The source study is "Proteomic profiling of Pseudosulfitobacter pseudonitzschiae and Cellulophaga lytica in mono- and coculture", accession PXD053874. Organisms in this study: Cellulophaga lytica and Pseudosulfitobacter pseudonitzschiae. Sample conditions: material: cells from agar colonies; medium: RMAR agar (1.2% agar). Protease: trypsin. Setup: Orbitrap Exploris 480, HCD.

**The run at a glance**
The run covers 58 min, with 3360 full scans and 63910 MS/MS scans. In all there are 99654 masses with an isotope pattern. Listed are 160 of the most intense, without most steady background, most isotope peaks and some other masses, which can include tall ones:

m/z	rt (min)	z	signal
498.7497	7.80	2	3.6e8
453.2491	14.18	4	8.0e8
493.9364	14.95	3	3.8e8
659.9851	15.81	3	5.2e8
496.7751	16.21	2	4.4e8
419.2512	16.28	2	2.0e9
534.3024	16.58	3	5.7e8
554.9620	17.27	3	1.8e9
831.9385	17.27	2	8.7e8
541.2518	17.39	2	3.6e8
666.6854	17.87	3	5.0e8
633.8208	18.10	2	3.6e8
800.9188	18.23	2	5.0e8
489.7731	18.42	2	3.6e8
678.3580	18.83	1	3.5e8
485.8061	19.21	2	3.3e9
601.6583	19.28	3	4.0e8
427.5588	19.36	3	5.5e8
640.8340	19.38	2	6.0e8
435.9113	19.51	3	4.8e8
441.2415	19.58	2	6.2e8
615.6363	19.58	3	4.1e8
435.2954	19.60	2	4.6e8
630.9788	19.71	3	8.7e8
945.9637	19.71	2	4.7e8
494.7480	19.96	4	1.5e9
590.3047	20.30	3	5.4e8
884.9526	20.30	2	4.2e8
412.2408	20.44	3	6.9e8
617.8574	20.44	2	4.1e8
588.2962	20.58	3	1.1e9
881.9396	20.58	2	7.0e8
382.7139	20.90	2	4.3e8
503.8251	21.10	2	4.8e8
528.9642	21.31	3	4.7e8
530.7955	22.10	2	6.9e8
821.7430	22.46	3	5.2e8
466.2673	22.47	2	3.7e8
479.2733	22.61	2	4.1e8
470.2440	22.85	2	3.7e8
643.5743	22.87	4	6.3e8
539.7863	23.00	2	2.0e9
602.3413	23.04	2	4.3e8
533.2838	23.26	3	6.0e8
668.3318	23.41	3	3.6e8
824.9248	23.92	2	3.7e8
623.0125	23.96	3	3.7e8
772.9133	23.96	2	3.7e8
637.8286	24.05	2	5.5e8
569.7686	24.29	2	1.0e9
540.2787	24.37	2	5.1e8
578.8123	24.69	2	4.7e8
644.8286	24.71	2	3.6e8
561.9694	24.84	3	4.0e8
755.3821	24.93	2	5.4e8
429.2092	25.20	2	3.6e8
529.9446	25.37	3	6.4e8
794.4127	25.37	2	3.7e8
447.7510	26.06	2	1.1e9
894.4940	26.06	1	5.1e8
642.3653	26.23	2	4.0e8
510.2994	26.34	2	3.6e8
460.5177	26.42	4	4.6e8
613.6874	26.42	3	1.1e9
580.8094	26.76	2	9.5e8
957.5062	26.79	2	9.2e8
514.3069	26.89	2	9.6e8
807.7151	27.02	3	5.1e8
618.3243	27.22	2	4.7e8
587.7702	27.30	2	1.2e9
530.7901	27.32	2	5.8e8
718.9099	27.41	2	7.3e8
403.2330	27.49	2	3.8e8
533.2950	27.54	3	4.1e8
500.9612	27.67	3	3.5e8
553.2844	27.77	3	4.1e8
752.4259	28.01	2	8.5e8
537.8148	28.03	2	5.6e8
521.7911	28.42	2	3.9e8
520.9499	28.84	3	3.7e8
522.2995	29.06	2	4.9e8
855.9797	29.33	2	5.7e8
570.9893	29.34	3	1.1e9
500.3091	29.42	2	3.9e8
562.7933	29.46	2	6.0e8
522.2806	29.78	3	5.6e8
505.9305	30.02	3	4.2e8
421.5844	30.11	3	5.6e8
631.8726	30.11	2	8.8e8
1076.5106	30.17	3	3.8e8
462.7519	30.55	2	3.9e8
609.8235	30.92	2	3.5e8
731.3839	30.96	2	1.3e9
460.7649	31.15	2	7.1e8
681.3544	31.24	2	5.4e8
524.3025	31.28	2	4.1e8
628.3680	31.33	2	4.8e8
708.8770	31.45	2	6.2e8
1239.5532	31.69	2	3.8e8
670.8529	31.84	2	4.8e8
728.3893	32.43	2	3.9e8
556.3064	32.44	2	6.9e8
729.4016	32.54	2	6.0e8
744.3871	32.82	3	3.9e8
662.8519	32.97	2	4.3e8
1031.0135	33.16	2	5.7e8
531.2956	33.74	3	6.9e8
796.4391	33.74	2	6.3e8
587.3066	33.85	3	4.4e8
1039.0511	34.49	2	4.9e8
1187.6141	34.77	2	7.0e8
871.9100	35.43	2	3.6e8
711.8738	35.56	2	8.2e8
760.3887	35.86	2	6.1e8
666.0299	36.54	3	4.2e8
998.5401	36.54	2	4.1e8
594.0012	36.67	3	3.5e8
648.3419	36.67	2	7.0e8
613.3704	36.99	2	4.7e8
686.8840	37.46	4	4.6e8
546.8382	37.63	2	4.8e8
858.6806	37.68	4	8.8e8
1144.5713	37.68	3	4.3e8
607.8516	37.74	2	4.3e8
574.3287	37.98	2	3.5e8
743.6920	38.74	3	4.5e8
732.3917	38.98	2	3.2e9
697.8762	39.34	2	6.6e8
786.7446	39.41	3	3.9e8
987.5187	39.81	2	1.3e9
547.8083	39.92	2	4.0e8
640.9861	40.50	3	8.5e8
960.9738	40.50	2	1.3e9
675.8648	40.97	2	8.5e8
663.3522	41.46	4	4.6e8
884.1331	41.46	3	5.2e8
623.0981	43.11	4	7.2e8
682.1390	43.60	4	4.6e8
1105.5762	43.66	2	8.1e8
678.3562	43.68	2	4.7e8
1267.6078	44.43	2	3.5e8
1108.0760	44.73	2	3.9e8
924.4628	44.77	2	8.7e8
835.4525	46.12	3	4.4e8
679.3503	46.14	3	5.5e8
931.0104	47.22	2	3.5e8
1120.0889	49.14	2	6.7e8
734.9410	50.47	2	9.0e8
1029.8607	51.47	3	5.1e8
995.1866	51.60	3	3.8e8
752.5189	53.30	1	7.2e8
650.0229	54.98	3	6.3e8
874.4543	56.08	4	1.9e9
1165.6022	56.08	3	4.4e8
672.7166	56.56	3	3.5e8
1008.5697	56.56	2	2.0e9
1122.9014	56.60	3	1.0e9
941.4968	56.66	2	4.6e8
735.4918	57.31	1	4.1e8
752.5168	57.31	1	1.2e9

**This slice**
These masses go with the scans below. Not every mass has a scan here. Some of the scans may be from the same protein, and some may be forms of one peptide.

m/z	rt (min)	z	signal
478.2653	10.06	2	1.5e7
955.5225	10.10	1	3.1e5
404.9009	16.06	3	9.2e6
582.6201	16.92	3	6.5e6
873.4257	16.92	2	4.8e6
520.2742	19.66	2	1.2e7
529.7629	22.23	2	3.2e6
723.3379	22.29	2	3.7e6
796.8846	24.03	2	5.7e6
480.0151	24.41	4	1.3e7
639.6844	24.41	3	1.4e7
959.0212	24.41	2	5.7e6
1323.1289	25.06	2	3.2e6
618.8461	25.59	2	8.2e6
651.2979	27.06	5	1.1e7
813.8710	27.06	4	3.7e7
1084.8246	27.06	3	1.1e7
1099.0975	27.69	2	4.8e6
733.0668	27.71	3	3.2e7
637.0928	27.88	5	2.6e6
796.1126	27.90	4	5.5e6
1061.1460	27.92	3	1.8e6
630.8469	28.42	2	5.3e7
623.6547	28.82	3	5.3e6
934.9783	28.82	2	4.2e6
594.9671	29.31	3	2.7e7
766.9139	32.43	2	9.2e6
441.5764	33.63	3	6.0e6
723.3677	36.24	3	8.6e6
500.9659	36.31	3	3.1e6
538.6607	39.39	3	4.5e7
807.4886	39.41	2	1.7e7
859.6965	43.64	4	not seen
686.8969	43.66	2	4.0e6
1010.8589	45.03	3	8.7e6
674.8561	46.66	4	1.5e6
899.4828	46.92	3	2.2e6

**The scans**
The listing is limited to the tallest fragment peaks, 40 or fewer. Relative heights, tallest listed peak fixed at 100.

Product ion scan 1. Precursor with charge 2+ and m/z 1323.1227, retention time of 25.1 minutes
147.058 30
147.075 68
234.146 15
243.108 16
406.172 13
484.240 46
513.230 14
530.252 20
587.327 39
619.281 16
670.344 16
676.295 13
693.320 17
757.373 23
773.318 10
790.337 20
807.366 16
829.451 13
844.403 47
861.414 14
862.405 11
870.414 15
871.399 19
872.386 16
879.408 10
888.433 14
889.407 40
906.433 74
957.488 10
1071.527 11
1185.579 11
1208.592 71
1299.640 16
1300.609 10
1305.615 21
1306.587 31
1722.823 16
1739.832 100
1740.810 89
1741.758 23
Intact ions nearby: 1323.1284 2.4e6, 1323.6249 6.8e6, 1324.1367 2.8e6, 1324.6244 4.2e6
Candidate peptides:
- SSLNQYNVPNTQNNNLSSSVSYSK, confident, 99%
Protein: LPS-assembly protein LptD central domain-containing protein (Celly_2601, F0R9S3)
Fragment annotation: 234.146 y2, 484.240 y4, 670.344 y6, 757.373 y7, 844.403 y8, 957.488 y9, 1071.527 y10, 1185.579 y11, 1299.640 y12, 1739.832 y16, 870.414 y16^2, 530.252 b5, 693.320 b6, 807.366 b7, 906.433 b8, 861.414 y16-18^2, 513.230 b5-17, 676.295 b6-17, 790.337 b7-17, 888.433 b8-18, 889.407 b8-17, 147.075 a2, 243.108 int(NQ), 406.172 int(NQY)

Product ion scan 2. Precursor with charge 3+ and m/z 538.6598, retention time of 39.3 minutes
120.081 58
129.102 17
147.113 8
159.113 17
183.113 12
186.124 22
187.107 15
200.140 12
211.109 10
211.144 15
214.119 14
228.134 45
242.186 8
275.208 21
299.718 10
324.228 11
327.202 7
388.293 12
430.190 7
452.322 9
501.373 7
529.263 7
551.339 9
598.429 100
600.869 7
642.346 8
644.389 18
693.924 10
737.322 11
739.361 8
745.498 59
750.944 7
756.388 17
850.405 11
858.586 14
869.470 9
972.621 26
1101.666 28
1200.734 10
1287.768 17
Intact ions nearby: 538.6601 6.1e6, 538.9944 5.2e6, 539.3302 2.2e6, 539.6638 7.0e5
Candidate peptides:
- INVSVENIFPLIKK, confident, 99%
Protein: Chaperone protein HtpG (Celly_0492, F0R9Z8)
Fragment annotation: 147.113 y1, 275.208 y2, 388.293 y3, 501.373 y4, 598.429 y5, 299.718 y5^2, 745.498 y6, 858.586 y7, 972.621 y8, 1101.666 y9, 551.339 y9^2, 1200.734 y10, 600.869 y10^2, 1287.768 y11, 644.389 y11^2, 693.924 y12^2, 750.944 y13^2, 228.134 b2, 327.202 b3, 642.346 b6, 756.388 b7, 869.470 b8, 129.102 y1-18, 211.109 b2-17, 739.361 b7-17, 200.140 a2, 159.113 int(VS-28), 186.124 int(NV-28), 187.107 int(VS), 211.144 int(PL), 214.119 int(NV), 242.186 int(IK), 324.228 int(PLI), 452.322 int(PLIK), 120.081 Imm-F

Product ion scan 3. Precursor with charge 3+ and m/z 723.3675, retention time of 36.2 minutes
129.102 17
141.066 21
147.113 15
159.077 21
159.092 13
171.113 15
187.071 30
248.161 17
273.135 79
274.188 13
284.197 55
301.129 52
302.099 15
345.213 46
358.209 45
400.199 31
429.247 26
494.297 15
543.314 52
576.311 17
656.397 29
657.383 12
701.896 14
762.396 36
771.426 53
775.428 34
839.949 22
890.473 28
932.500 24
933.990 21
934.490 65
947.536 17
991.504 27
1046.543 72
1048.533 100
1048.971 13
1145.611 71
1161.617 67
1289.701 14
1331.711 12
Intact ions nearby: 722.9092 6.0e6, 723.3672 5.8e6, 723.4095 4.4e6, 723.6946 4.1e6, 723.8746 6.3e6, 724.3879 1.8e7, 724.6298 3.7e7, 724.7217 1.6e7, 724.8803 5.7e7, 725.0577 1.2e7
Candidate peptides:
- ADDSTEFLEDSKINELLTK, fairly confident, 90%
Protein: Chaperone protein HtpG (Celly_0492, F0R9Z8)
Fragment annotation: 147.113 y1, 248.161 y2, 1289.701 y11, 701.896 y12^2, 775.428 y13^2, 839.949 y14^2, 890.473 y15^2, 933.990 y16^2, 991.504 y17^2, 187.071 b2, 302.099 b3, 129.102 y1-18, 159.077 a2

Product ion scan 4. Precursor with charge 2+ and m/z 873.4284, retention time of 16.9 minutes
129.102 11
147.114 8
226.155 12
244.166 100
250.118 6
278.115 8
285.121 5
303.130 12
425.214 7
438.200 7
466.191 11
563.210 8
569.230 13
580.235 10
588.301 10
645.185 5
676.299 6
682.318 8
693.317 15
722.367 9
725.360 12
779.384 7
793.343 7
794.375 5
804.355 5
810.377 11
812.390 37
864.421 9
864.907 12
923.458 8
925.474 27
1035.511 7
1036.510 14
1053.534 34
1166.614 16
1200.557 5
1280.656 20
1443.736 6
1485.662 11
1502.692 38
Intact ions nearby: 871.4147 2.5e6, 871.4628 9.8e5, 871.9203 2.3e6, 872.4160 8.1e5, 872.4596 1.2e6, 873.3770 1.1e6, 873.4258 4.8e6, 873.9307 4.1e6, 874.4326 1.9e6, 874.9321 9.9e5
Candidate peptides:
- STNYNIQISHTQDPK, confident, 99%
Protein: LPS-assembly protein LptD central domain-containing protein (Celly_2601, F0R9S3)
Fragment annotation: 147.114 y1, 244.166 y2, 588.301 y5, 725.360 y6, 812.390 y7, 925.474 y8, 1053.534 y9, 1166.614 y10, 1280.656 y11, 1443.736 y12, 722.367 y12^2, 779.384 y13^2, 303.130 b3, 466.191 b4, 580.235 b5, 693.317 b6, 1502.692 b13, 129.102 y1-18, 226.155 y2-18, 794.375 y7-18, 1035.511 y9-18, 1036.510 y9-17, 285.121 b3-18, 563.210 b5-17, 676.299 b6-17, 804.355 b7-17, 1485.662 b13-17, 438.200 a4, 864.421 precursor-18^2, 864.907 precursor-17^2, 250.118 int(NY-28), 278.115 int(NY)

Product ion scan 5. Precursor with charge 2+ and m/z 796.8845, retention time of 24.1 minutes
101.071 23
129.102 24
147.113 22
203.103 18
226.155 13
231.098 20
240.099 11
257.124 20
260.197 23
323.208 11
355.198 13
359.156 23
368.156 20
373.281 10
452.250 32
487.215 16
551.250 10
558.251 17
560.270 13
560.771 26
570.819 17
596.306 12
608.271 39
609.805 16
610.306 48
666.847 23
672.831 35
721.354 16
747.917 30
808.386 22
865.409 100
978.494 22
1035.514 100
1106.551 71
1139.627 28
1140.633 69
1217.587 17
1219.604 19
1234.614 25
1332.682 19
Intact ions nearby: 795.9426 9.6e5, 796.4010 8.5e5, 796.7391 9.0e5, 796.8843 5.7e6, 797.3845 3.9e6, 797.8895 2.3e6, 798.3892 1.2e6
Candidate peptides:
- TEQQAGLGSIGSDAMK, confident, 99%
Protein: LPS-assembly protein LptD central domain-containing protein (Celly_2601, F0R9S3)
Fragment annotation: 147.113 y1, 551.250 y5, 608.271 y6, 721.354 y7, 808.386 y8, 865.409 y9, 978.494 y10, 1035.514 y11, 1106.551 y12, 1234.614 y13, 231.098 b2, 359.156 b3, 487.215 b4, 558.251 b5, 129.102 y1-18, 1217.587 y13-17, 672.831 y14-18^2, 203.103 a2, 257.124 int(QQ), 101.071 Imm-Q

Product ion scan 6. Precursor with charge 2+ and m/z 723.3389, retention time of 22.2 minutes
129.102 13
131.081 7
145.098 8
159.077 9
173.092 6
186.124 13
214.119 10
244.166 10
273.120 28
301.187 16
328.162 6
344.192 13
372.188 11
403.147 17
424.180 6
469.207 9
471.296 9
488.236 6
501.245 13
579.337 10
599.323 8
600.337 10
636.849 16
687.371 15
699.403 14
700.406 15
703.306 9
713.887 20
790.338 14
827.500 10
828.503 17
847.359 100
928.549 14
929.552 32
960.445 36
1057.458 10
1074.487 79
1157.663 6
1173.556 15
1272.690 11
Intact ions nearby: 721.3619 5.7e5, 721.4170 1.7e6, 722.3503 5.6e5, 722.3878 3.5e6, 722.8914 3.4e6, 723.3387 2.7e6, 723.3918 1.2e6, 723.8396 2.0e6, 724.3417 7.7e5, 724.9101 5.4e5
Candidate peptides:
- SANVNLGSSDYYR, confident, 99%
Protein: LPS-assembly protein LptD central domain-containing protein (Celly_2601, F0R9S3)
Fragment annotation: 501.245 y3, 703.306 y5, 790.338 y6, 847.359 y7, 424.180 y7^2, 960.445 y8, 1074.487 y9, 1173.556 y10, 159.077 b2, 273.120 b3, 372.188 b4, 1057.458 y9-17, 469.207 b5-17, 131.081 a2, 344.192 a4, 186.124 int(NV-28), 214.119 int(NV), 328.162 int(NVN)

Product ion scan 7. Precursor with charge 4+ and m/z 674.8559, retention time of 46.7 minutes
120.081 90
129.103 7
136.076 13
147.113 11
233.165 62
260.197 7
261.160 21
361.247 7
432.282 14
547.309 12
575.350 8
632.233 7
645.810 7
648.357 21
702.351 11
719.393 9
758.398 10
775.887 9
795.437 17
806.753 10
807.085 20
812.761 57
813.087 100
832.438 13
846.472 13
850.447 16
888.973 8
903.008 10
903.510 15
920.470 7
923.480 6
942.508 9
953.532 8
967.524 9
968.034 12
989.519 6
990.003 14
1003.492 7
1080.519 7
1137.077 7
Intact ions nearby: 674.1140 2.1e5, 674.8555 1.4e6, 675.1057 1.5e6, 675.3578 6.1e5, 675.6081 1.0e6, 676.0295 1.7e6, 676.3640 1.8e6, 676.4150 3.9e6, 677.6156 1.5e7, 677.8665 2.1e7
Candidate peptides:
- FLYSDHEIFLRELISNATDATLK, confident, 99%
Protein: Chaperone protein HtpG (Celly_0492, F0R9Z8)
Fragment annotation: 147.113 y1, 260.197 y2, 361.247 y3, 432.282 y4, 547.309 y5, 648.357 y6, 719.393 y7, 920.470 y9, 846.472 y15^2, 903.008 y16^2, 967.524 y17^2, 758.398 y20^3, 812.761 y21^3, 850.447 y22^3, 261.160 b2, 775.887 b12^2, 832.438 b13^2, 888.973 b14^2, 989.519 b16^2, 129.103 y1-18, 923.480 b15-18^2, 233.165 a2, 120.081 Imm-F, 136.076 Imm-Y, 903.510 y16^2 iso1, 968.034 y17^2 iso1

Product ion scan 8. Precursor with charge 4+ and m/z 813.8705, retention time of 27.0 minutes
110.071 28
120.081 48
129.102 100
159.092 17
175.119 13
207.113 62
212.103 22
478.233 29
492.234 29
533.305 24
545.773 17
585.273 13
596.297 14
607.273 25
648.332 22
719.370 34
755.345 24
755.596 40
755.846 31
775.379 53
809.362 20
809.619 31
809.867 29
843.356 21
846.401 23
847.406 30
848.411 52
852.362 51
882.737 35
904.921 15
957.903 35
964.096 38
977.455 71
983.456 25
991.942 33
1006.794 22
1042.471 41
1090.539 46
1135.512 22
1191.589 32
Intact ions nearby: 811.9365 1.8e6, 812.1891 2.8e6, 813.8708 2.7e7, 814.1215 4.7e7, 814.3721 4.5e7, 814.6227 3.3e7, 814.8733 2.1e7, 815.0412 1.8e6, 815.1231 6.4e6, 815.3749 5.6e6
Candidate peptides:
- SFKDEPAAHWTC[+71.0371]DGSPNFTLEEADKTER, fairly confident, 90%
Protein: Chaperone protein HtpG (Celly_0492, F0R9Z8)
Fragment annotation: 175.119 y1, 533.305 y4, 648.332 y5, 719.370 y6, 848.411 y7, 977.455 y8, 1090.539 y9, 545.773 y9^2, 1191.589 y10, 596.297 y10^2, 775.379 y13^2, 847.406 y15^2, 904.921 y16^2, 991.942 y17^2, 1042.471 y18^2, 1135.512 y19^2, 882.737 y23^3, 964.096 y25^3, 1006.794 y26^3, 755.345 y26^4, 478.233 b4, 607.273 b5, 846.401 b8, 983.456 b9, 492.234 b9^2, 585.273 b10^2, 852.362 b15^2, 957.903 b17^2, 843.356 b15-18^2, 207.113 a2, 809.362 precursor-18^4, 809.619 precursor-17^4, 212.103 int(PN), 110.071 Imm-H, 120.081 Imm-F, 159.092 Imm-W, 755.596 y26^4 iso1, 755.846 y26^4 iso2, 809.867 precursor-17^4 iso1

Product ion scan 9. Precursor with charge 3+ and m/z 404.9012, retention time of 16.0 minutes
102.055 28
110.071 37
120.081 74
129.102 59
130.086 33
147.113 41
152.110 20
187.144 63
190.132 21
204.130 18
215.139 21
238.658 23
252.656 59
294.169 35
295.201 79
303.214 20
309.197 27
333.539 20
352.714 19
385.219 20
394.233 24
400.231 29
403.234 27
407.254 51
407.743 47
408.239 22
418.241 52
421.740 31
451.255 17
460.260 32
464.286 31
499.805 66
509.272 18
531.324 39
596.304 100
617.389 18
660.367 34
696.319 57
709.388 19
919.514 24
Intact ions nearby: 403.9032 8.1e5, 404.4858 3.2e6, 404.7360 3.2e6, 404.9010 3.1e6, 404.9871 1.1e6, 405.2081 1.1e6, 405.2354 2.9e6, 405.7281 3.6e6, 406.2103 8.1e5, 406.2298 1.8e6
Candidate peptides:
- HRIPISTNFK, confident, 99%
Protein: LPS-assembly protein LptD central domain-containing protein (Celly_2601, F0R9S3)
Fragment annotation: 147.113 y1, 509.272 y4, 596.304 y5, 709.388 y6, 294.169 b2, 407.254 b3, 204.130 b3^2, 252.656 b4^2, 617.389 b5, 309.197 b5^2, 352.714 b6^2, 403.234 b7^2, 919.514 b8, 460.260 b8^2, 129.102 y1-18, 130.086 y1-17, 394.233 b7-18^2, 451.255 b8-18^2, 110.071 Imm-H, 120.081 Imm-F

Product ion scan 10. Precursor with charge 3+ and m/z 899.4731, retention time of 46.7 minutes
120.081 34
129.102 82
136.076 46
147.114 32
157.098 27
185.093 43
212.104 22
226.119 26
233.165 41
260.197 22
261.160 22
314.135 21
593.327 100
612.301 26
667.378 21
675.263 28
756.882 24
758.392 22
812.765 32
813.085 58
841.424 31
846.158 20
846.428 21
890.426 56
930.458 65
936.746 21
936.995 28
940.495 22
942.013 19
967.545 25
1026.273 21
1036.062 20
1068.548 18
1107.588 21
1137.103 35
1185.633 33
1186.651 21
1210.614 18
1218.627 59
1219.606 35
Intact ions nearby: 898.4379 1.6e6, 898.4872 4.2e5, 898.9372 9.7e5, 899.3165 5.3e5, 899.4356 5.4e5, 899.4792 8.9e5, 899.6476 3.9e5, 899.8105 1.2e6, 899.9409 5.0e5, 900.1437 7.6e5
Same neutral mass as scan 7, in a different charge state and at about the same time. Recurring here: that scan's b2, y1, y2 and y17^2.
Candidate peptides:
- FLYSDHEIFLRELISNATDATLK, fairly confident, 90%
Protein: Chaperone protein HtpG (Celly_0492, F0R9Z8)
Fragment annotation: 147.114 y1, 260.197 y2, 967.545 y17^2, 1036.062 y18^2, 1137.103 y20^2, 1218.627 y21^2, 261.160 b2, 129.102 y1-18, 1210.614 b21-17^2, 233.165 a2, 120.081 Imm-F, 136.076 Imm-Y

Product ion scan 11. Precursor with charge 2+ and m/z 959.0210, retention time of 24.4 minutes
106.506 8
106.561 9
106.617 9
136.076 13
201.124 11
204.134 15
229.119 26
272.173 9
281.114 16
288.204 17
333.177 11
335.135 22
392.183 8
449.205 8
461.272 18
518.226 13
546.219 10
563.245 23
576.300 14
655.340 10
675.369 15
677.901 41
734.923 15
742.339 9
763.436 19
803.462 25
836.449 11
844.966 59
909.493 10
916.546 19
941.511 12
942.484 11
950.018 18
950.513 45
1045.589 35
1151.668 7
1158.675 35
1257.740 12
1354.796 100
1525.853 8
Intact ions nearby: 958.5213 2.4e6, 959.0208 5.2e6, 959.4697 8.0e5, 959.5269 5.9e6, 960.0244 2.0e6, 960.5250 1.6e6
Candidate peptides:
- VEYGNPVIEIKVDKEGK, confident, 99%
Protein: Chaperone protein HtpG (Celly_0492, F0R9Z8)
Fragment annotation: 204.134 y2, 333.177 y3, 461.272 y4, 576.300 y5, 675.369 y6, 803.462 y7, 916.546 y8, 1045.589 y9, 1158.675 y10, 1257.740 y11, 1354.796 y12, 677.901 y12^2, 734.923 y13^2, 1525.853 y14, 763.436 y14^2, 844.966 y15^2, 909.493 y16^2, 229.119 b2, 392.183 b3, 449.205 b4, 563.245 b5, 836.449 y15-17^2, 546.219 b5-17, 742.339 b7-17, 201.124 a2, 950.018 precursor-18^2, 950.513 precursor-17^2, 335.135 int(YGN), 136.076 Imm-Y

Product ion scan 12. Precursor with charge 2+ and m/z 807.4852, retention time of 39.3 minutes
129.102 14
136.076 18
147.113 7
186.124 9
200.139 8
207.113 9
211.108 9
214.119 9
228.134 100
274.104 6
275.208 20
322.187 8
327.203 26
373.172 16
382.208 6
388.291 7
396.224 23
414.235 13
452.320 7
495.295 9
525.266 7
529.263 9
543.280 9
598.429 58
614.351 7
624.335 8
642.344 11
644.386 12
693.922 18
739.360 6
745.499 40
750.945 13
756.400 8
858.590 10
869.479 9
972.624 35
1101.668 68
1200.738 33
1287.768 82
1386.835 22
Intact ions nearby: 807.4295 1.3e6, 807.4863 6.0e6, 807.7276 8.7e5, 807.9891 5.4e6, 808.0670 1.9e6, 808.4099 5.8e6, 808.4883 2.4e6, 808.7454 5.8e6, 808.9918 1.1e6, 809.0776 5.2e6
Same neutral mass as scan 2, in a different charge state and at about the same time. The peaks in common include that scan's y7, y8, y9, y10, y11, y11^2, y12^2 and y13^2.
Candidate peptides:
- INVSVENIFPLIKK, confident, 99%
Protein: Chaperone protein HtpG (Celly_0492, F0R9Z8)
Fragment annotation: 147.113 y1, 275.208 y2, 388.291 y3, 598.429 y5, 745.499 y6, 858.590 y7, 972.624 y8, 1101.668 y9, 1200.738 y10, 1287.768 y11, 644.386 y11^2, 1386.835 y12, 693.922 y12^2, 750.945 y13^2, 228.134 b2, 327.203 b3, 414.235 b4, 642.344 b6, 869.479 b8, 129.102 y1-18, 211.108 b2-17, 396.224 b4-18, 495.295 b5-18, 624.335 b6-18, 739.360 b7-17, 200.139 a2, 614.351 a6, 186.124 int(NV-28), 214.119 int(NV), 452.320 int(PLIK)

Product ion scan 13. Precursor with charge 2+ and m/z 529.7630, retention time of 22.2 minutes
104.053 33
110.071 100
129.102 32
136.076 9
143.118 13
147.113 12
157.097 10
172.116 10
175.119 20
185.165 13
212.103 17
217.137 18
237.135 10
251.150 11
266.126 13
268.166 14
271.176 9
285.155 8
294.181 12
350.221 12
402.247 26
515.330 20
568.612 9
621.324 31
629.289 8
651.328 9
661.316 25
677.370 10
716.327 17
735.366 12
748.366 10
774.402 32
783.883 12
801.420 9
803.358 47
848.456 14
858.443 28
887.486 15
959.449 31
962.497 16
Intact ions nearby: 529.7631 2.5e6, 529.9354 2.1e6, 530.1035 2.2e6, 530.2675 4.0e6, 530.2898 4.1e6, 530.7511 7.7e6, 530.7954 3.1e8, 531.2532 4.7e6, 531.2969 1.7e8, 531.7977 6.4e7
Candidate peptides:
- VGVSSGYDFK, confident, 99%
Protein: LPS-assembly protein LptD central domain-containing protein (Celly_2601, F0R9S3)
Fragment annotation: 147.113 y1, 294.181 y2, 629.289 y5, 716.327 y6, 803.358 y7, 959.449 y9, 157.097 b2, 129.102 a2, 136.076 Imm-Y

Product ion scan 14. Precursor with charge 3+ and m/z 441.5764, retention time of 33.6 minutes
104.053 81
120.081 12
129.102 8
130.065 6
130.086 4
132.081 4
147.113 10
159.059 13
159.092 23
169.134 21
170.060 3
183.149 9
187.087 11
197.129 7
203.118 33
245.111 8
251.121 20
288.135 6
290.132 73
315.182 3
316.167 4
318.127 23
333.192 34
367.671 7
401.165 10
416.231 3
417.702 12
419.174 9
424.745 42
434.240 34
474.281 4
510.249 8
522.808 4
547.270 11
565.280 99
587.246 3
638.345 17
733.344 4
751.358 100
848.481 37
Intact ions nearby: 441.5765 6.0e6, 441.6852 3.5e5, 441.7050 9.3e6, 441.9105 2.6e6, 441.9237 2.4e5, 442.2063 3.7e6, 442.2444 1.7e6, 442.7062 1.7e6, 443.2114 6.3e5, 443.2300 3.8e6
Candidate peptides:
- FMPVPIKFGMR, confident, 99%
Protein: Chaperone protein HtpG (Celly_0492, F0R9Z8)
Fragment annotation: 510.249 y4, 638.345 y5, 848.481 y7, 424.745 y7^2, 474.281 y8^2, 522.808 y9^2, 416.231 y7-17^2, 251.121 a2, 333.192 int(KFG), 104.053 Imm-M, 120.081 Imm-F

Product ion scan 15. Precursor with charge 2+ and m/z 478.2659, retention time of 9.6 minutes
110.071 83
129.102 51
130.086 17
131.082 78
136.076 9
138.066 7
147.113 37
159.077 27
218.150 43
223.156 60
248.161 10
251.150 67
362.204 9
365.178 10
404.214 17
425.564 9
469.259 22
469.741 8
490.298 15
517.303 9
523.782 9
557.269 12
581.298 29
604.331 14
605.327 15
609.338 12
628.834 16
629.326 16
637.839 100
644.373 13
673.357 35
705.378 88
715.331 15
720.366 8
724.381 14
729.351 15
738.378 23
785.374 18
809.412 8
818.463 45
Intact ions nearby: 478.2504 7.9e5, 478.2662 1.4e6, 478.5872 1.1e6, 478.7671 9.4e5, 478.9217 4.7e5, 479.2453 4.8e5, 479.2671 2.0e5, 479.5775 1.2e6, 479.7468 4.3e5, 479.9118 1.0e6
Candidate peptides:
- HLTSIGEAK, confident, 99%
Protein: Chaperone protein HtpG (Celly_0492, F0R9Z8)
Fragment annotation: 147.113 y1, 218.150 y2, 404.214 y4, 517.303 y5, 604.331 y6, 705.378 y7, 818.463 y8, 251.150 b2, 609.338 b6, 738.378 b7, 809.412 b8, 129.102 y1-18, 130.086 y1-17, 720.366 b7-18, 223.156 a2, 469.259 precursor-18^2, 110.071 Imm-H

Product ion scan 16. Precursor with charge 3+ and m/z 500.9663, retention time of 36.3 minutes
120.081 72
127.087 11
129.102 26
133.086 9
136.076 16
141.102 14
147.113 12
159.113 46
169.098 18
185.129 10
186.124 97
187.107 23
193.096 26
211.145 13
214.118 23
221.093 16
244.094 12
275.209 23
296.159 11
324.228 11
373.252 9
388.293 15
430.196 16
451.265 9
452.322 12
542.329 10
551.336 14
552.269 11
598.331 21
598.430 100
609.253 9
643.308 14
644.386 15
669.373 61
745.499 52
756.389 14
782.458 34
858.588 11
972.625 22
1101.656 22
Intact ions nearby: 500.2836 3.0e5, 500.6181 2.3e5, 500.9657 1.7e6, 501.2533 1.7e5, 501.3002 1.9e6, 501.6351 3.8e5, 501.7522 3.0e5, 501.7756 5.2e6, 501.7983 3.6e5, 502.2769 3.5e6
Compared with scan 12, this peptide measures about 113.08 Da lighter. The peaks in common include scan 12's y2, y3, y5, y6, y7, y8, y9 and y11^2. Shifted by that mass: that scan's b3 to 214.118 (b2 here), b8 to 756.389 (b7 here).
Candidate peptides:
- NVSVENIFPLIKK, confident, 99%
Protein: Chaperone protein HtpG (Celly_0492, F0R9Z8)
Fragment annotation: 147.113 y1, 275.209 y2, 388.293 y3, 598.430 y5, 745.499 y6, 373.252 y6^2, 858.588 y7, 972.625 y8, 1101.656 y9, 551.336 y9^2, 644.386 y11^2, 214.118 b2, 643.308 b6, 756.389 b7, 129.102 y1-18, 542.329 y9-18^2, 669.373 b12-17^2, 186.124 a2, 159.113 int(VS-28), 169.098 int(VS-18), 187.107 int(VS), 211.145 int(PL), 244.094 int(EN), 324.228 int(PLI), 430.196 int(SVEN), 452.322 int(PLIK), 120.081 Imm-F

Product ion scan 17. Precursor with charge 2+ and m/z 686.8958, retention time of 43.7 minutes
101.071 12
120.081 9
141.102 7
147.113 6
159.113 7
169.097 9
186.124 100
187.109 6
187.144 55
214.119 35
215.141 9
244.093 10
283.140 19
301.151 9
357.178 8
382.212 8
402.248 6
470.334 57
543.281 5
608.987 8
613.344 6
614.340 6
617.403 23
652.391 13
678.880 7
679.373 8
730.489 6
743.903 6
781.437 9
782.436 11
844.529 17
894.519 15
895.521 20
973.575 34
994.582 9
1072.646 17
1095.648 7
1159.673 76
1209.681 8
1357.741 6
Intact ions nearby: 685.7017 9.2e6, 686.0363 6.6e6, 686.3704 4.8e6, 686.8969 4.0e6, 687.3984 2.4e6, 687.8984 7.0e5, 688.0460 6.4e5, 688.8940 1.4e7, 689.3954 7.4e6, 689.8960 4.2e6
Compared with scan 16, the neutral mass is about 128.10 Da lighter. Recurring here: that scan's b2 and y1. Moved by the same mass: that scan's y5 to 470.334 (y4 here), y6 to 617.403 (y5 here), y7 to 730.489 (y6 here), y8 to 844.529 (y7 here), y9 to 973.575 (y8 here).
Candidate peptides:
- NVSVENIFPLIK, confident, 99%
Protein: Chaperone protein HtpG (Celly_0492, F0R9Z8)
Fragment annotation: 147.113 y1, 470.334 y4, 617.403 y5, 730.489 y6, 844.529 y7, 973.575 y8, 1072.646 y9, 1159.673 y10, 214.119 b2, 301.151 b3, 283.140 b3-18, 382.212 b4-18, 186.124 a2, 159.113 int(VS-28), 169.097 int(VS-18), 187.109 int(VS), 244.093 int(EN), 357.178 int(ENI), 120.081 Imm-F

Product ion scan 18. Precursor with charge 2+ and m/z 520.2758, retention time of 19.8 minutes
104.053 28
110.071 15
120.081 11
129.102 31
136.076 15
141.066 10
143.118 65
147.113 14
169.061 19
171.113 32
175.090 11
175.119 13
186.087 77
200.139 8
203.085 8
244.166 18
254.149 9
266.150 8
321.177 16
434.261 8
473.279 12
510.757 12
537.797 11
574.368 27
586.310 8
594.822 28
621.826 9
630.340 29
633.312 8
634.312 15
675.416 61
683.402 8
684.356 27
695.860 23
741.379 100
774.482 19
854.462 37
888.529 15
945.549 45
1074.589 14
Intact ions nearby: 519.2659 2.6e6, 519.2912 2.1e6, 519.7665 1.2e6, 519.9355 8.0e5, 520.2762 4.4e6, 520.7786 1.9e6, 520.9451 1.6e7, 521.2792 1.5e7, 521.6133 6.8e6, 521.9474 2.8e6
Candidate peptides:
- ANIGYSLSSK, confident, 99%
Protein: LPS-assembly protein LptD central domain-containing protein (Celly_2601, F0R9S3)
Fragment annotation: 147.113 y1, 321.177 y3, 434.261 y4, 684.356 y6, 741.379 y7, 854.462 y8, 186.087 b2, 129.102 y1-18, 169.061 b2-17, 136.076 Imm-Y
Likely also present: AVMANEGNVTSALKR (3+, m/z 520.94): 171.113 b2, 175.119 y1, 574.368 y5, 675.416 y6, 774.482 y7, 888.529 y8, 945.549 y9, 1074.589 y10

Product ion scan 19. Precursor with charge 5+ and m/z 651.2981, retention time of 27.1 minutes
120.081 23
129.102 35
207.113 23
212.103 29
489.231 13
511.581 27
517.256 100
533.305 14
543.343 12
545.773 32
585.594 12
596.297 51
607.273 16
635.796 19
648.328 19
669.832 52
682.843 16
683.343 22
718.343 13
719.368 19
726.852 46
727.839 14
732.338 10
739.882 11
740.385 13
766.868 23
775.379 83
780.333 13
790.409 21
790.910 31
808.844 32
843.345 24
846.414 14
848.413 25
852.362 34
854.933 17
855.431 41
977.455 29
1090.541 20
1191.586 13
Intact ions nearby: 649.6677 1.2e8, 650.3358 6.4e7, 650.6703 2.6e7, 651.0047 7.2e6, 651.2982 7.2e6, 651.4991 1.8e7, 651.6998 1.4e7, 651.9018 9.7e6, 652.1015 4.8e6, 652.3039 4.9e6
The same neutral mass as scan 8, at another charge and at about the same time. Recurring here: scan 8's y6, y7, y8, y9, y9^2, y10, y10^2 and y13^2.
Candidate peptides:
- SFKDEPAAHWTC[+71.0371]DGSPNFTLEEADKTER, fairly confident, 90%
Protein: Chaperone protein HtpG (Celly_0492, F0R9Z8)
Fragment annotation: 533.305 y4, 648.328 y5, 719.368 y6, 848.413 y7, 977.455 y8, 489.231 y8^2, 1090.541 y9, 545.773 y9^2, 1191.586 y10, 596.297 y10^2, 669.832 y11^2, 726.852 y12^2, 775.379 y13^2, 517.256 y13^3, 607.273 b5, 635.796 b11^2, 780.333 b13^2, 808.844 b14^2, 852.362 b15^2, 718.343 y12-17^2, 766.868 y13-17^2, 207.113 a2, 212.103 int(PN), 120.081 Imm-F

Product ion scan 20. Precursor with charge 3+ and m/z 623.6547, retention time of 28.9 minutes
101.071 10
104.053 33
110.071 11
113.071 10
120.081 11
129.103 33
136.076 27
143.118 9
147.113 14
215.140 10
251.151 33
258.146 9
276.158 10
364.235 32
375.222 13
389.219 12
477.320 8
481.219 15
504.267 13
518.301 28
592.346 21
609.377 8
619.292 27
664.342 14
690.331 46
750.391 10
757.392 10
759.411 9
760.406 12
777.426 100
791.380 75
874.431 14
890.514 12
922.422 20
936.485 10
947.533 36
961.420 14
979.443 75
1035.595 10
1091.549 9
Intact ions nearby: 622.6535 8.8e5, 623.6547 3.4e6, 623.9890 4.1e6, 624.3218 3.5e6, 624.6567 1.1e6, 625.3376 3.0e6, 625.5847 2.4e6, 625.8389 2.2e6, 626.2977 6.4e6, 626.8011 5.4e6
Candidate peptides:
- IHIIDQGLGMTADEVEK, confident, 99%
Protein: Chaperone protein HtpG (Celly_0492, F0R9Z8)
Fragment annotation: 147.113 y1, 276.158 y2, 375.222 y3, 504.267 y4, 619.292 y5, 690.331 y6, 791.380 y7, 922.422 y8, 979.443 y9, 251.151 b2, 364.235 b3, 477.320 b4, 592.346 b5, 777.426 b7, 389.219 b7^2, 890.514 b8, 947.533 b9, 129.103 y1-18, 258.146 y2-18, 481.219 y9-18^2, 759.411 b7-18, 760.406 b7-17, 101.071 Imm-Q, 104.053 Imm-M, 110.071 Imm-H

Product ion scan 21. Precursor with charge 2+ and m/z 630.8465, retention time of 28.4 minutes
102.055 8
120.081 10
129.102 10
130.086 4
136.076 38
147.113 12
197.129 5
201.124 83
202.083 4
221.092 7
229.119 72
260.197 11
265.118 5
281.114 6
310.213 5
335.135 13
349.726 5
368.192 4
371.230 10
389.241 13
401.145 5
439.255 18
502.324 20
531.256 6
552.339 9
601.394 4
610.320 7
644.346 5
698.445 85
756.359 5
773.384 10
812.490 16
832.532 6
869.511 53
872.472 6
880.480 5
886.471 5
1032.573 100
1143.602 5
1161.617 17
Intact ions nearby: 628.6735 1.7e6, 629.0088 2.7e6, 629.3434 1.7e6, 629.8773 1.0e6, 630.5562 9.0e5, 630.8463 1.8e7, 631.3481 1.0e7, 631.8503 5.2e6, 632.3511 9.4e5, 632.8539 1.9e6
Against scan 11, this peptide measures about 656.35 Da lighter. Recurring here: that scan's b2. Moved by the same mass: scan 11's y7 to 147.113 (y1 here), y8 to 260.197 (y2 here), y9 to 389.241 (y3 here), y10 to 502.324 (y4 here), y11 to 601.394 (y5 here).
Candidate peptides:
- VEYGNPVIEIK, confident, 99%
Protein: Chaperone protein HtpG (Celly_0492, F0R9Z8)
Fragment annotation: 147.113 y1, 260.197 y2, 389.241 y3, 502.324 y4, 601.394 y5, 698.445 y6, 349.726 y6^2, 812.490 y7, 869.511 y8, 1032.573 y9, 1161.617 y10, 229.119 b2, 129.102 y1-18, 130.086 y1-17, 371.230 y3-18, 1143.602 y10-18, 201.124 a2, 197.129 int(PV), 221.092 int(YG), 310.213 int(PVI), 335.135 int(YGN), 368.192 int(GNPV), 439.255 int(PVIE), 552.339 int(PVIEI), 102.055 Imm-E, 136.076 Imm-Y

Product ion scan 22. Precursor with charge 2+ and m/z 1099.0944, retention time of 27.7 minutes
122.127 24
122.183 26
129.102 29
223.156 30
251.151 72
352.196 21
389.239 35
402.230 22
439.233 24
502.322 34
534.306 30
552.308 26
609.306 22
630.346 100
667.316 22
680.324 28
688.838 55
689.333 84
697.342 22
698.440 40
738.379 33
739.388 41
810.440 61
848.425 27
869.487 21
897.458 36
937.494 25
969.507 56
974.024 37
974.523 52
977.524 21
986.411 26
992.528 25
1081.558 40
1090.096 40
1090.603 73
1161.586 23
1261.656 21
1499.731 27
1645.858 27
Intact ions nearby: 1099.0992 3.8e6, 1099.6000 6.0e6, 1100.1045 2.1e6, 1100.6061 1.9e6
Compared with scan 21, this peptide measures about 936.50 Da heavier. The peaks in common include that scan's y3, y4 and y6.
Candidate peptides:
- HLTSIGEAKVEYGNPVIEIK, confident, 99%
Protein: Chaperone protein HtpG (Celly_0492, F0R9Z8)
Fragment annotation: 389.239 y3, 502.322 y4, 698.440 y6, 1645.858 y15, 974.024 y18^2, 251.151 b2, 352.196 b3, 439.233 b4, 552.308 b5, 738.379 b7, 937.494 b9, 1499.731 b14, 848.425 b16^2, 969.507 b18^2, 129.102 y1-18, 534.306 b5-18, 223.156 a2, 1090.096 precursor-18^2, 1090.603 precursor-17^2, 974.523 y18^2 iso1

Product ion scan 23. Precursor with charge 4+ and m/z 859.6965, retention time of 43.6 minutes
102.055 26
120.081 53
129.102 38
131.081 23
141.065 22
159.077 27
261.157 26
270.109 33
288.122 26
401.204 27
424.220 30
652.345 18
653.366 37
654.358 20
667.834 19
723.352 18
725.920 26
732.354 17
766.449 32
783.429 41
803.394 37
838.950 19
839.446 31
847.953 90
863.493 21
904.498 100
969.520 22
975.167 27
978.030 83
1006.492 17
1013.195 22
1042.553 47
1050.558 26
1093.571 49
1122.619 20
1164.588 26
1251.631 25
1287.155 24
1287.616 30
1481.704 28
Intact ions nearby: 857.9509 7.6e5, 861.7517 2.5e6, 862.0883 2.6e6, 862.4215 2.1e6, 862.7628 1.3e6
Candidate peptides:
- GTEIILHVADDSTEFLEDSKINELLTKYNK, confident, 99%
Protein: Chaperone protein HtpG (Celly_0492, F0R9Z8)
Fragment annotation: 261.157 y2, 131.081 y2^2, 424.220 y3, 653.366 y5, 766.449 y6, 1122.619 y9, 725.920 y12^2, 783.429 y13^2, 847.953 y14^2, 904.498 y15^2, 978.030 y16^2, 652.345 y16^3, 1042.553 y17^2, 1287.155 y22^2, 159.077 b2, 288.122 b3, 401.204 b4, 863.493 b8, 1164.588 b11, 1251.631 b12, 1481.704 b14, 129.102 y1-18, 838.950 y14-18^2, 839.446 y14-17^2, 969.520 y16-17^2, 141.065 b2-18, 270.109 b3-18, 667.834 b13-18^2, 732.354 b14-18^2, 102.055 Imm-E, 120.081 Imm-F

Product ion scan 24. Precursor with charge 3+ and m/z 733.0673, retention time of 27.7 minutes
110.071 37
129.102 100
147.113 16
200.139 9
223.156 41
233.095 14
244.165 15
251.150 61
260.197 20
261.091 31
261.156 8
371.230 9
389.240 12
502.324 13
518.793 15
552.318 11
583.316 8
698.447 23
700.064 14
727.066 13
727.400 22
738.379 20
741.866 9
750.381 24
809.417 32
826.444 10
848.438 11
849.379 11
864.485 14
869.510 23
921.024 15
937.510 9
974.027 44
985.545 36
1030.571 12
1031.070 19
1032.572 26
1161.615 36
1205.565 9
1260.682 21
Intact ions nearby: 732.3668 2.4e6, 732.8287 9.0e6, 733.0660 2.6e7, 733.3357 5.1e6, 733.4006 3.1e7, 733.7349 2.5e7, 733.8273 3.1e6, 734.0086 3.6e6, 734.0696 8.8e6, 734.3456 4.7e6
Same neutral mass as scan 22, at another charge and at about the same time. The peaks in common include scan 22's b5, b7, b9, b16^2, y3, y4, y6 and y18^2.
Candidate peptides:
- HLTSIGEAKVEYGNPVIEIK, confident, 99%
Protein: Chaperone protein HtpG (Celly_0492, F0R9Z8)
Fragment annotation: 147.113 y1, 260.197 y2, 389.240 y3, 502.324 y4, 698.447 y6, 869.510 y8, 1032.572 y9, 1161.615 y10, 1260.682 y11, 974.027 y18^2, 1030.571 y19^2, 251.150 b2, 552.318 b5, 738.379 b7, 809.417 b8, 937.510 b9, 518.793 b10^2, 583.316 b11^2, 750.381 b14^2, 848.438 b16^2, 129.102 y1-18, 371.230 y3-18, 741.866 b14-17^2, 223.156 a2, 727.066 precursor-18^3, 200.139 int(AK), 110.071 Imm-H, 727.400 precursor-18^3 iso1, 1031.070 y19^2 iso1

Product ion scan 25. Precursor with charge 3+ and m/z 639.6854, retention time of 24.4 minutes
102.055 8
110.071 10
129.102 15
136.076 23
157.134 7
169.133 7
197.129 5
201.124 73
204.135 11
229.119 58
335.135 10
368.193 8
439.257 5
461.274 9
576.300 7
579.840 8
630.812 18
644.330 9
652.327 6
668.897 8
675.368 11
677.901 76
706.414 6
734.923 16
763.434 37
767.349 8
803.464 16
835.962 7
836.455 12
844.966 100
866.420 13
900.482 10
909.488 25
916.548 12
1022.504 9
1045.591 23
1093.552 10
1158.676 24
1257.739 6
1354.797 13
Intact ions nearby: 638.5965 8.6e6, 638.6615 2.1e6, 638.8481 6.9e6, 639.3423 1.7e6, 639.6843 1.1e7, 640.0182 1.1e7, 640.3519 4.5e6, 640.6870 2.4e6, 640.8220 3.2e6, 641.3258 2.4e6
The same neutral mass as scan 11, in a different charge state and at about the same time. Recurring here: that scan's y10, y11, y12, y12^2, y13^2, y14^2, y15^2 and y16^2.
Candidate peptides:
- VEYGNPVIEIKVDKEGK, confident, 99%
Protein: Chaperone protein HtpG (Celly_0492, F0R9Z8)
Fragment annotation: 204.135 y2, 461.274 y4, 576.300 y5, 675.368 y6, 803.464 y7, 916.548 y8, 1045.591 y9, 1158.676 y10, 579.840 y10^2, 1257.739 y11, 1354.797 y12, 677.901 y12^2, 734.923 y13^2, 763.434 y14^2, 844.966 y15^2, 909.488 y16^2, 229.119 b2, 129.102 y1-18, 668.897 y12-18^2, 835.962 y15-18^2, 836.455 y15-17^2, 900.482 y16-18^2, 201.124 a2, 169.133 int(PV-28), 197.129 int(PV), 335.135 int(YGN), 368.193 int(GNPV), 439.257 int(PVIE), 102.055 Imm-E, 136.076 Imm-Y

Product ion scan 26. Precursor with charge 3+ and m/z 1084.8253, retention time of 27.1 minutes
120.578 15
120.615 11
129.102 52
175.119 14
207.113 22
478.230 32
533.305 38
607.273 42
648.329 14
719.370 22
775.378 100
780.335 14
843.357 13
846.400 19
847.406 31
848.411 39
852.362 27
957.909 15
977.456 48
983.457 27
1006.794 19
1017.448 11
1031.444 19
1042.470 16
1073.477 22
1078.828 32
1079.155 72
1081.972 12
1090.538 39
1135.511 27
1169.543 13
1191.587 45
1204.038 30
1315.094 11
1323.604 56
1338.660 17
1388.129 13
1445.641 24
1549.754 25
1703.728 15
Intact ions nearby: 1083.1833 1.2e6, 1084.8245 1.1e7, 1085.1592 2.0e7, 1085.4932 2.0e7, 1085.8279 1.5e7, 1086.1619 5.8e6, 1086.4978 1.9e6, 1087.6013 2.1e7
Same neutral mass as scan 19, in a different charge state and at about the same time. The peaks in common include scan 19's y4, y5, y6, y7, y8, y9, y10 and y13^2.
Candidate peptides:
- SFKDEPAAHWTC[+71.0371]DGSPNFTLEEADKTER, fairly confident, 90%
Protein: Chaperone protein HtpG (Celly_0492, F0R9Z8)
Fragment annotation: 175.119 y1, 533.305 y4, 648.329 y5, 719.370 y6, 848.411 y7, 977.456 y8, 1090.538 y9, 1191.587 y10, 1338.660 y11, 1549.754 y13, 775.378 y13^2, 847.406 y15^2, 1042.470 y18^2, 1135.511 y19^2, 1204.038 y20^2, 1323.604 y23^2, 1388.129 y24^2, 1445.641 y25^2, 1006.794 y26^3, 478.230 b4, 607.273 b5, 846.400 b8, 983.457 b9, 1169.543 b10, 780.335 b13^2, 1703.728 b15, 852.362 b15^2, 957.909 b17^2, 1031.444 b18^2, 1081.972 b19^2, 1315.094 y23-17^2, 843.357 b15-18^2, 207.113 a2, 1078.828 precursor-18^3, 1079.155 precursor-17^3

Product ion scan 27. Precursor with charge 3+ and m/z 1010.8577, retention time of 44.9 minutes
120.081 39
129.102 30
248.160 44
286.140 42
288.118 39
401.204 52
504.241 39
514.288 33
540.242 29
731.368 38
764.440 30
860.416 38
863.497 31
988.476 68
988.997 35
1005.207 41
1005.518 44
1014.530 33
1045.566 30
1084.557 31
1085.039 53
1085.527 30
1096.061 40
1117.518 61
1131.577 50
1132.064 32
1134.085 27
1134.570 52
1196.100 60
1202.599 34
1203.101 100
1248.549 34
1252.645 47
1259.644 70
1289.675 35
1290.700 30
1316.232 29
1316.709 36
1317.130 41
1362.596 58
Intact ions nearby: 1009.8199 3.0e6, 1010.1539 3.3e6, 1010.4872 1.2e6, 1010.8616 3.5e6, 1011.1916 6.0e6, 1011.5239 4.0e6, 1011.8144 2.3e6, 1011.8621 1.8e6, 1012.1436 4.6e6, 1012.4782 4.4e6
Against scan 23, the neutral mass is about 405.21 Da lighter. Shared peaks include scan 23's b3, b4 and b8. Moved by the same mass: scan 23's y5 to 248.160 (y2 here).
Candidate peptides:
- GTEIILHVADDSTEFLEDSKINELLTK, fairly confident, 90%
Protein: Chaperone protein HtpG (Celly_0492, F0R9Z8)
Fragment annotation: 248.160 y2, 1134.085 y20^2, 1202.599 y21^2, 288.118 b3, 401.204 b4, 514.288 b5, 764.440 b7, 863.497 b8, 129.102 y1-18, 286.140 int(VAD), 120.081 Imm-F
Likely also present: VDPNNPDLFYNIGVINMEQENIEEAR (3+, m/z 1011.82): 504.241 y4, 540.242 b5, 731.368 y6, 860.416 y7, 988.476 y8, 1117.518 y9, 1248.549 y10, 1362.596 y11

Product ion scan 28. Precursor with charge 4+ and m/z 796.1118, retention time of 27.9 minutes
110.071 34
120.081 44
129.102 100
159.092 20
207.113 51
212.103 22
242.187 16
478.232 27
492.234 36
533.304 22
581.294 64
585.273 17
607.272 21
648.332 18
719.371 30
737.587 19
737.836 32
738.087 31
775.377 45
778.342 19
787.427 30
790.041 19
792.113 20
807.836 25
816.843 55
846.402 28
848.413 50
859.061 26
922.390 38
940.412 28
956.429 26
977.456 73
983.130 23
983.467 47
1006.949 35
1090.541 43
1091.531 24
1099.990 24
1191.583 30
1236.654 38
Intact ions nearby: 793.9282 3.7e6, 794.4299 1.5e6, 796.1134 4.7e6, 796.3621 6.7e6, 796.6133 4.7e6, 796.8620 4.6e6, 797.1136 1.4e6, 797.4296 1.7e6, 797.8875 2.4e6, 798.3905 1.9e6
Relative to scan 8, this peptide measures about 71.03 Da lighter. Shared peaks include scan 8's b10^2, y4, y5, y6, y7, y8, y9 and y10. Shifted by that mass, divided by the ion's charge: that scan's b15^2 to 816.843, b17^2 to 922.390, y17^2 to 956.429, y18^2 to 1006.949, y19^2 to 1099.990.
Candidate peptides:
- SFKDEPAAHWTCDGSPNFTLEEADKTER, fairly confident, 90%
Protein: Chaperone protein HtpG (Celly_0492, F0R9Z8)
Fragment annotation: 533.304 y4, 648.332 y5, 719.371 y6, 848.413 y7, 977.456 y8, 1090.541 y9, 1191.583 y10, 956.429 y17^2, 1006.949 y18^2, 1099.990 y19^2, 859.061 y23^3, 940.412 y25^3, 737.587 y26^4, 478.232 b4, 607.272 b5, 846.402 b8, 983.467 b9, 492.234 b9^2, 585.273 b10^2, 816.843 b15^2, 922.390 b17^2, 807.836 b15-18^2, 207.113 a2, 212.103 int(PN), 110.071 Imm-H, 120.081 Imm-F, 159.092 Imm-W, 737.836 y26^4 iso1, 738.087 y26^4 iso2

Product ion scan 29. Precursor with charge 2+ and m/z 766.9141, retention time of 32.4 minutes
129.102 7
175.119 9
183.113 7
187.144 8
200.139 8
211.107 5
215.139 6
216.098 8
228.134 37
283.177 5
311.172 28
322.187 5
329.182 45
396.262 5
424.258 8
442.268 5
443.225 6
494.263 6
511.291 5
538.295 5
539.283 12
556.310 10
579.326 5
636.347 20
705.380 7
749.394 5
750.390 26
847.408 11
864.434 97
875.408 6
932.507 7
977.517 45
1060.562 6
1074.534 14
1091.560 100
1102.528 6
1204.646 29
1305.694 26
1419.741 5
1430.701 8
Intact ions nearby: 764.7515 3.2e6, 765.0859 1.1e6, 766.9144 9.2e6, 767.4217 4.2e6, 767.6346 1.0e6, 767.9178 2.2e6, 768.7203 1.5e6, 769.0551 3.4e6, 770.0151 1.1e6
Candidate peptides:
- INTLNINNGGSLFR, confident, 99%
Protein: LPS-assembly protein LptD central domain-containing protein (Celly_2601, F0R9S3)
Fragment annotation: 175.119 y1, 322.187 y2, 579.326 y5, 636.347 y6, 750.390 y7, 864.434 y8, 977.517 y9, 1091.560 y10, 1204.646 y11, 1305.694 y12, 1419.741 y13, 228.134 b2, 329.182 b3, 442.268 b4, 556.310 b5, 847.408 y8-17, 1074.534 y10-17, 211.107 b2-17, 311.172 b3-18, 424.258 b4-18, 538.295 b5-18, 539.283 b5-17, 200.139 a2, 187.144 int(TL-28), 215.139 int(TL), 216.098 int(NT), 443.225 int(NTLN)

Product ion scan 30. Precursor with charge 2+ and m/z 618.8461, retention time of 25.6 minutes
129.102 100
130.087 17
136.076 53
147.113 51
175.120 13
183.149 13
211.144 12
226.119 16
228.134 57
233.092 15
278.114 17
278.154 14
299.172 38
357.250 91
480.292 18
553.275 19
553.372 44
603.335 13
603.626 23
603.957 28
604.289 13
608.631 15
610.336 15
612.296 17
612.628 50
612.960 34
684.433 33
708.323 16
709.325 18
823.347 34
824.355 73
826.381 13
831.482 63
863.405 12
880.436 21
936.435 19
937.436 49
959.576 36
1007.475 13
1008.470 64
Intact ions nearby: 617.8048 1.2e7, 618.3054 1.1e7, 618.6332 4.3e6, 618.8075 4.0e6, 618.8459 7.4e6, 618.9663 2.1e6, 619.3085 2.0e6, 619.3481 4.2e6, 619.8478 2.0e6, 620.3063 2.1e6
Candidate peptides:
- YNKFMPVPIK, confident, 99%
Protein: Chaperone protein HtpG (Celly_0492, F0R9Z8)
Fragment annotation: 147.113 y1, 357.250 y3, 553.372 y5, 831.482 y7, 959.576 y8, 480.292 y8^2, 278.114 b2, 553.275 b4, 880.436 b7, 129.102 y1-18, 130.087 y1-17, 610.336 precursor-17^2, 136.076 Imm-Y
Likely also present: AGVAIDSVEDMK (2+, m/z 617.80): 228.134 b3, 278.154 y2, 299.172 b4, 708.323 y6, 823.347 y7, 936.435 y8, 1007.475 y9

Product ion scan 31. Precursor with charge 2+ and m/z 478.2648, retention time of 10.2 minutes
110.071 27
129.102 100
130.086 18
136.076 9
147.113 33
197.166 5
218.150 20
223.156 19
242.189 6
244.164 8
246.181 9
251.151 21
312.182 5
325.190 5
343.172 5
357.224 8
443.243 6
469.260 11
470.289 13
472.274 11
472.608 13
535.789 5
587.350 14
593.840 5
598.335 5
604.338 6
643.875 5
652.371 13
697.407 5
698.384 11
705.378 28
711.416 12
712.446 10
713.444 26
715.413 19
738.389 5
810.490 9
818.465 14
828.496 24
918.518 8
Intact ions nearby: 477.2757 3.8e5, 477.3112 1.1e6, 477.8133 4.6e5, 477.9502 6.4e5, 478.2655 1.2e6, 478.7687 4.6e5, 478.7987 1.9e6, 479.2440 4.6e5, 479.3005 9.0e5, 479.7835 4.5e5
The same precursor as scan 15. The peaks in common include scan 15's b2, b7, y1, y2, y6, y7 and y8.
Candidate peptides:
- HLTSIGEAK, confident, 99%
Protein: Chaperone protein HtpG (Celly_0492, F0R9Z8)
Fragment annotation: 147.113 y1, 218.150 y2, 604.338 y6, 705.378 y7, 818.465 y8, 251.151 b2, 738.389 b7, 129.102 y1-18, 130.086 y1-17, 223.156 a2, 469.260 precursor-18^2, 110.071 Imm-H
Likely also present: KLQGNGLVK (2+, m/z 478.80): 242.189 b2, 246.181 y2, 587.350 y6, 598.335 b6, 711.416 b7, 715.413 y7, 810.490 b8, 828.496 y8

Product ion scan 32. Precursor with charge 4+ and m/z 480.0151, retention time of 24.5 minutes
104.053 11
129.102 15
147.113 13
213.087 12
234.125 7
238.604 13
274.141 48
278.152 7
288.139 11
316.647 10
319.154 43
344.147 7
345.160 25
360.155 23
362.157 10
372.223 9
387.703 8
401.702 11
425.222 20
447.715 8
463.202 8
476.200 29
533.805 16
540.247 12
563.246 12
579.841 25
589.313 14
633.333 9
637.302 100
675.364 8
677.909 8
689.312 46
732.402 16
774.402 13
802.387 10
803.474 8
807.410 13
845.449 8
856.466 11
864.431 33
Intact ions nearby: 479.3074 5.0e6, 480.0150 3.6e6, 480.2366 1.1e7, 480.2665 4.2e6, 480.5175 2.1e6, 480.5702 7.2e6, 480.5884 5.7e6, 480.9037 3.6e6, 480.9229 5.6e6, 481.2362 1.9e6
The same neutral mass as scan 25, at another charge and at about the same time. The peaks in common include scan 25's y6, y7, y10^2 and y12^2.
Candidate peptides:
- VEYGNPVIEIKVDKEGK, fairly confident, 90%
Protein: Chaperone protein HtpG (Celly_0492, F0R9Z8)
Fragment annotation: 147.113 y1, 675.364 y6, 803.474 y7, 579.841 y10^2, 677.909 y12^2, 563.246 b5, 129.102 y1-18
Likely also present: SHHNVGGLPDFMK (3+, m/z 480.24): 278.152 y2, 362.157 b3, 425.222 y3, 476.200 b4, 540.247 y4, 637.302 y5, 689.312 b7, 807.410 y7, 864.431 y8

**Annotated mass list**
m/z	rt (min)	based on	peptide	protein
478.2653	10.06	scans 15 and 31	HLTSIGEAK	Chaperone protein HtpG (F0R9Z8)
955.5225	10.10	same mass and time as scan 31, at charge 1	HLTSIGEAK	Chaperone protein HtpG (F0R9Z8)
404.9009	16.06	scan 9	HRIPISTNFK	LPS-assembly protein LptD central domain-containing protein (F0R9S3)
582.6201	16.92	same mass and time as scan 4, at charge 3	STNYNIQISHTQDPK	LPS-assembly protein LptD central domain-containing protein (F0R9S3)
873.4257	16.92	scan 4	STNYNIQISHTQDPK	LPS-assembly protein LptD central domain-containing protein (F0R9S3)
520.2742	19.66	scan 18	ANIGYSLSSK	LPS-assembly protein LptD central domain-containing protein (F0R9S3)
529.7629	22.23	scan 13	VGVSSGYDFK	LPS-assembly protein LptD central domain-containing protein (F0R9S3)
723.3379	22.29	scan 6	SANVNLGSSDYYR	LPS-assembly protein LptD central domain-containing protein (F0R9S3)
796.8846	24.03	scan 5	TEQQAGLGSIGSDAMK	LPS-assembly protein LptD central domain-containing protein (F0R9S3)
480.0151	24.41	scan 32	VEYGNPVIEIKVDKEGK	Chaperone protein HtpG (F0R9Z8)
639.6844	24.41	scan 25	VEYGNPVIEIKVDKEGK	Chaperone protein HtpG (F0R9Z8)
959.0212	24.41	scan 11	VEYGNPVIEIKVDKEGK	Chaperone protein HtpG (F0R9Z8)
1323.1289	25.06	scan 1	SSLNQYNVPNTQNNNLSSSVSYSK	LPS-assembly protein LptD central domain-containing protein (F0R9S3)
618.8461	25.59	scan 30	YNKFMPVPIK	Chaperone protein HtpG (F0R9Z8)
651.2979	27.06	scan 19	SFKDEPAAHWTC[+71.0371]DGSPNFTLEEADKTER	Chaperone protein HtpG (F0R9Z8)
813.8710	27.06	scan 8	SFKDEPAAHWTC[+71.0371]DGSPNFTLEEADKTER	Chaperone protein HtpG (F0R9Z8)
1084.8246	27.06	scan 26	SFKDEPAAHWTC[+71.0371]DGSPNFTLEEADKTER	Chaperone protein HtpG (F0R9Z8)
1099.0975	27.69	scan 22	HLTSIGEAKVEYGNPVIEIK	Chaperone protein HtpG (F0R9Z8)
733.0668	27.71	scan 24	HLTSIGEAKVEYGNPVIEIK	Chaperone protein HtpG (F0R9Z8)
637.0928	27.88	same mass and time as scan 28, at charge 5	SFKDEPAAHWTCDGSPNFTLEEADKTER	Chaperone protein HtpG (F0R9Z8)
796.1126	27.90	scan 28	SFKDEPAAHWTCDGSPNFTLEEADKTER	Chaperone protein HtpG (F0R9Z8)
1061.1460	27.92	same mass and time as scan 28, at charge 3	SFKDEPAAHWTCDGSPNFTLEEADKTER	Chaperone protein HtpG (F0R9Z8)
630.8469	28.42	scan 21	VEYGNPVIEIK	Chaperone protein HtpG (F0R9Z8)
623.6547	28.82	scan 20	IHIIDQGLGMTADEVEK	Chaperone protein HtpG (F0R9Z8)
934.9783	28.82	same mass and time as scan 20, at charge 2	IHIIDQGLGMTADEVEK	Chaperone protein HtpG (F0R9Z8)
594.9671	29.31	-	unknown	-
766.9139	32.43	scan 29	INTLNINNGGSLFR	LPS-assembly protein LptD central domain-containing protein (F0R9S3)
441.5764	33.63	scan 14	FMPVPIKFGMR	Chaperone protein HtpG (F0R9Z8)
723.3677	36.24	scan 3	ADDSTEFLEDSKINELLTK	Chaperone protein HtpG (F0R9Z8)
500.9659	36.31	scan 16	NVSVENIFPLIKK	Chaperone protein HtpG (F0R9Z8)
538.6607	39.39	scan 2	INVSVENIFPLIKK	Chaperone protein HtpG (F0R9Z8)
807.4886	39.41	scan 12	INVSVENIFPLIKK	Chaperone protein HtpG (F0R9Z8)
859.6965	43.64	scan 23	GTEIILHVADDSTEFLEDSKINELLTKYNK	Chaperone protein HtpG (F0R9Z8)
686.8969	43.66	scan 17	NVSVENIFPLIK	Chaperone protein HtpG (F0R9Z8)
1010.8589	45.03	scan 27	GTEIILHVADDSTEFLEDSKINELLTK	Chaperone protein HtpG (F0R9Z8)
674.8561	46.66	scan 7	FLYSDHEIFLRELISNATDATLK	Chaperone protein HtpG (F0R9Z8)
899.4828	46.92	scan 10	FLYSDHEIFLRELISNATDATLK	Chaperone protein HtpG (F0R9Z8)

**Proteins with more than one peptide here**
- Scans 1, 4, 5, 6, 9, 13, 18 and 29: 8 peptides of LPS-assembly protein LptD central domain-containing protein (Celly_2601, F0R9S3). These scans cover residues 184-199, 359-373, 381-417, 507-516, 722-735, 741-750 and 852-861 of its 916 residues.
- Scans 2, 3, 7, 8, 10, 11, 12, 14, 15, 16, 17, 19, 20, 21, 22, 23, 24, 25, 26, 27, 28, 30, 31 and 32: 15 peptides of Chaperone protein HtpG (Celly_0492, F0R9Z8). These scans cover residues 6-42, 45-70, 72-88 and 138-206 of its 629 residues.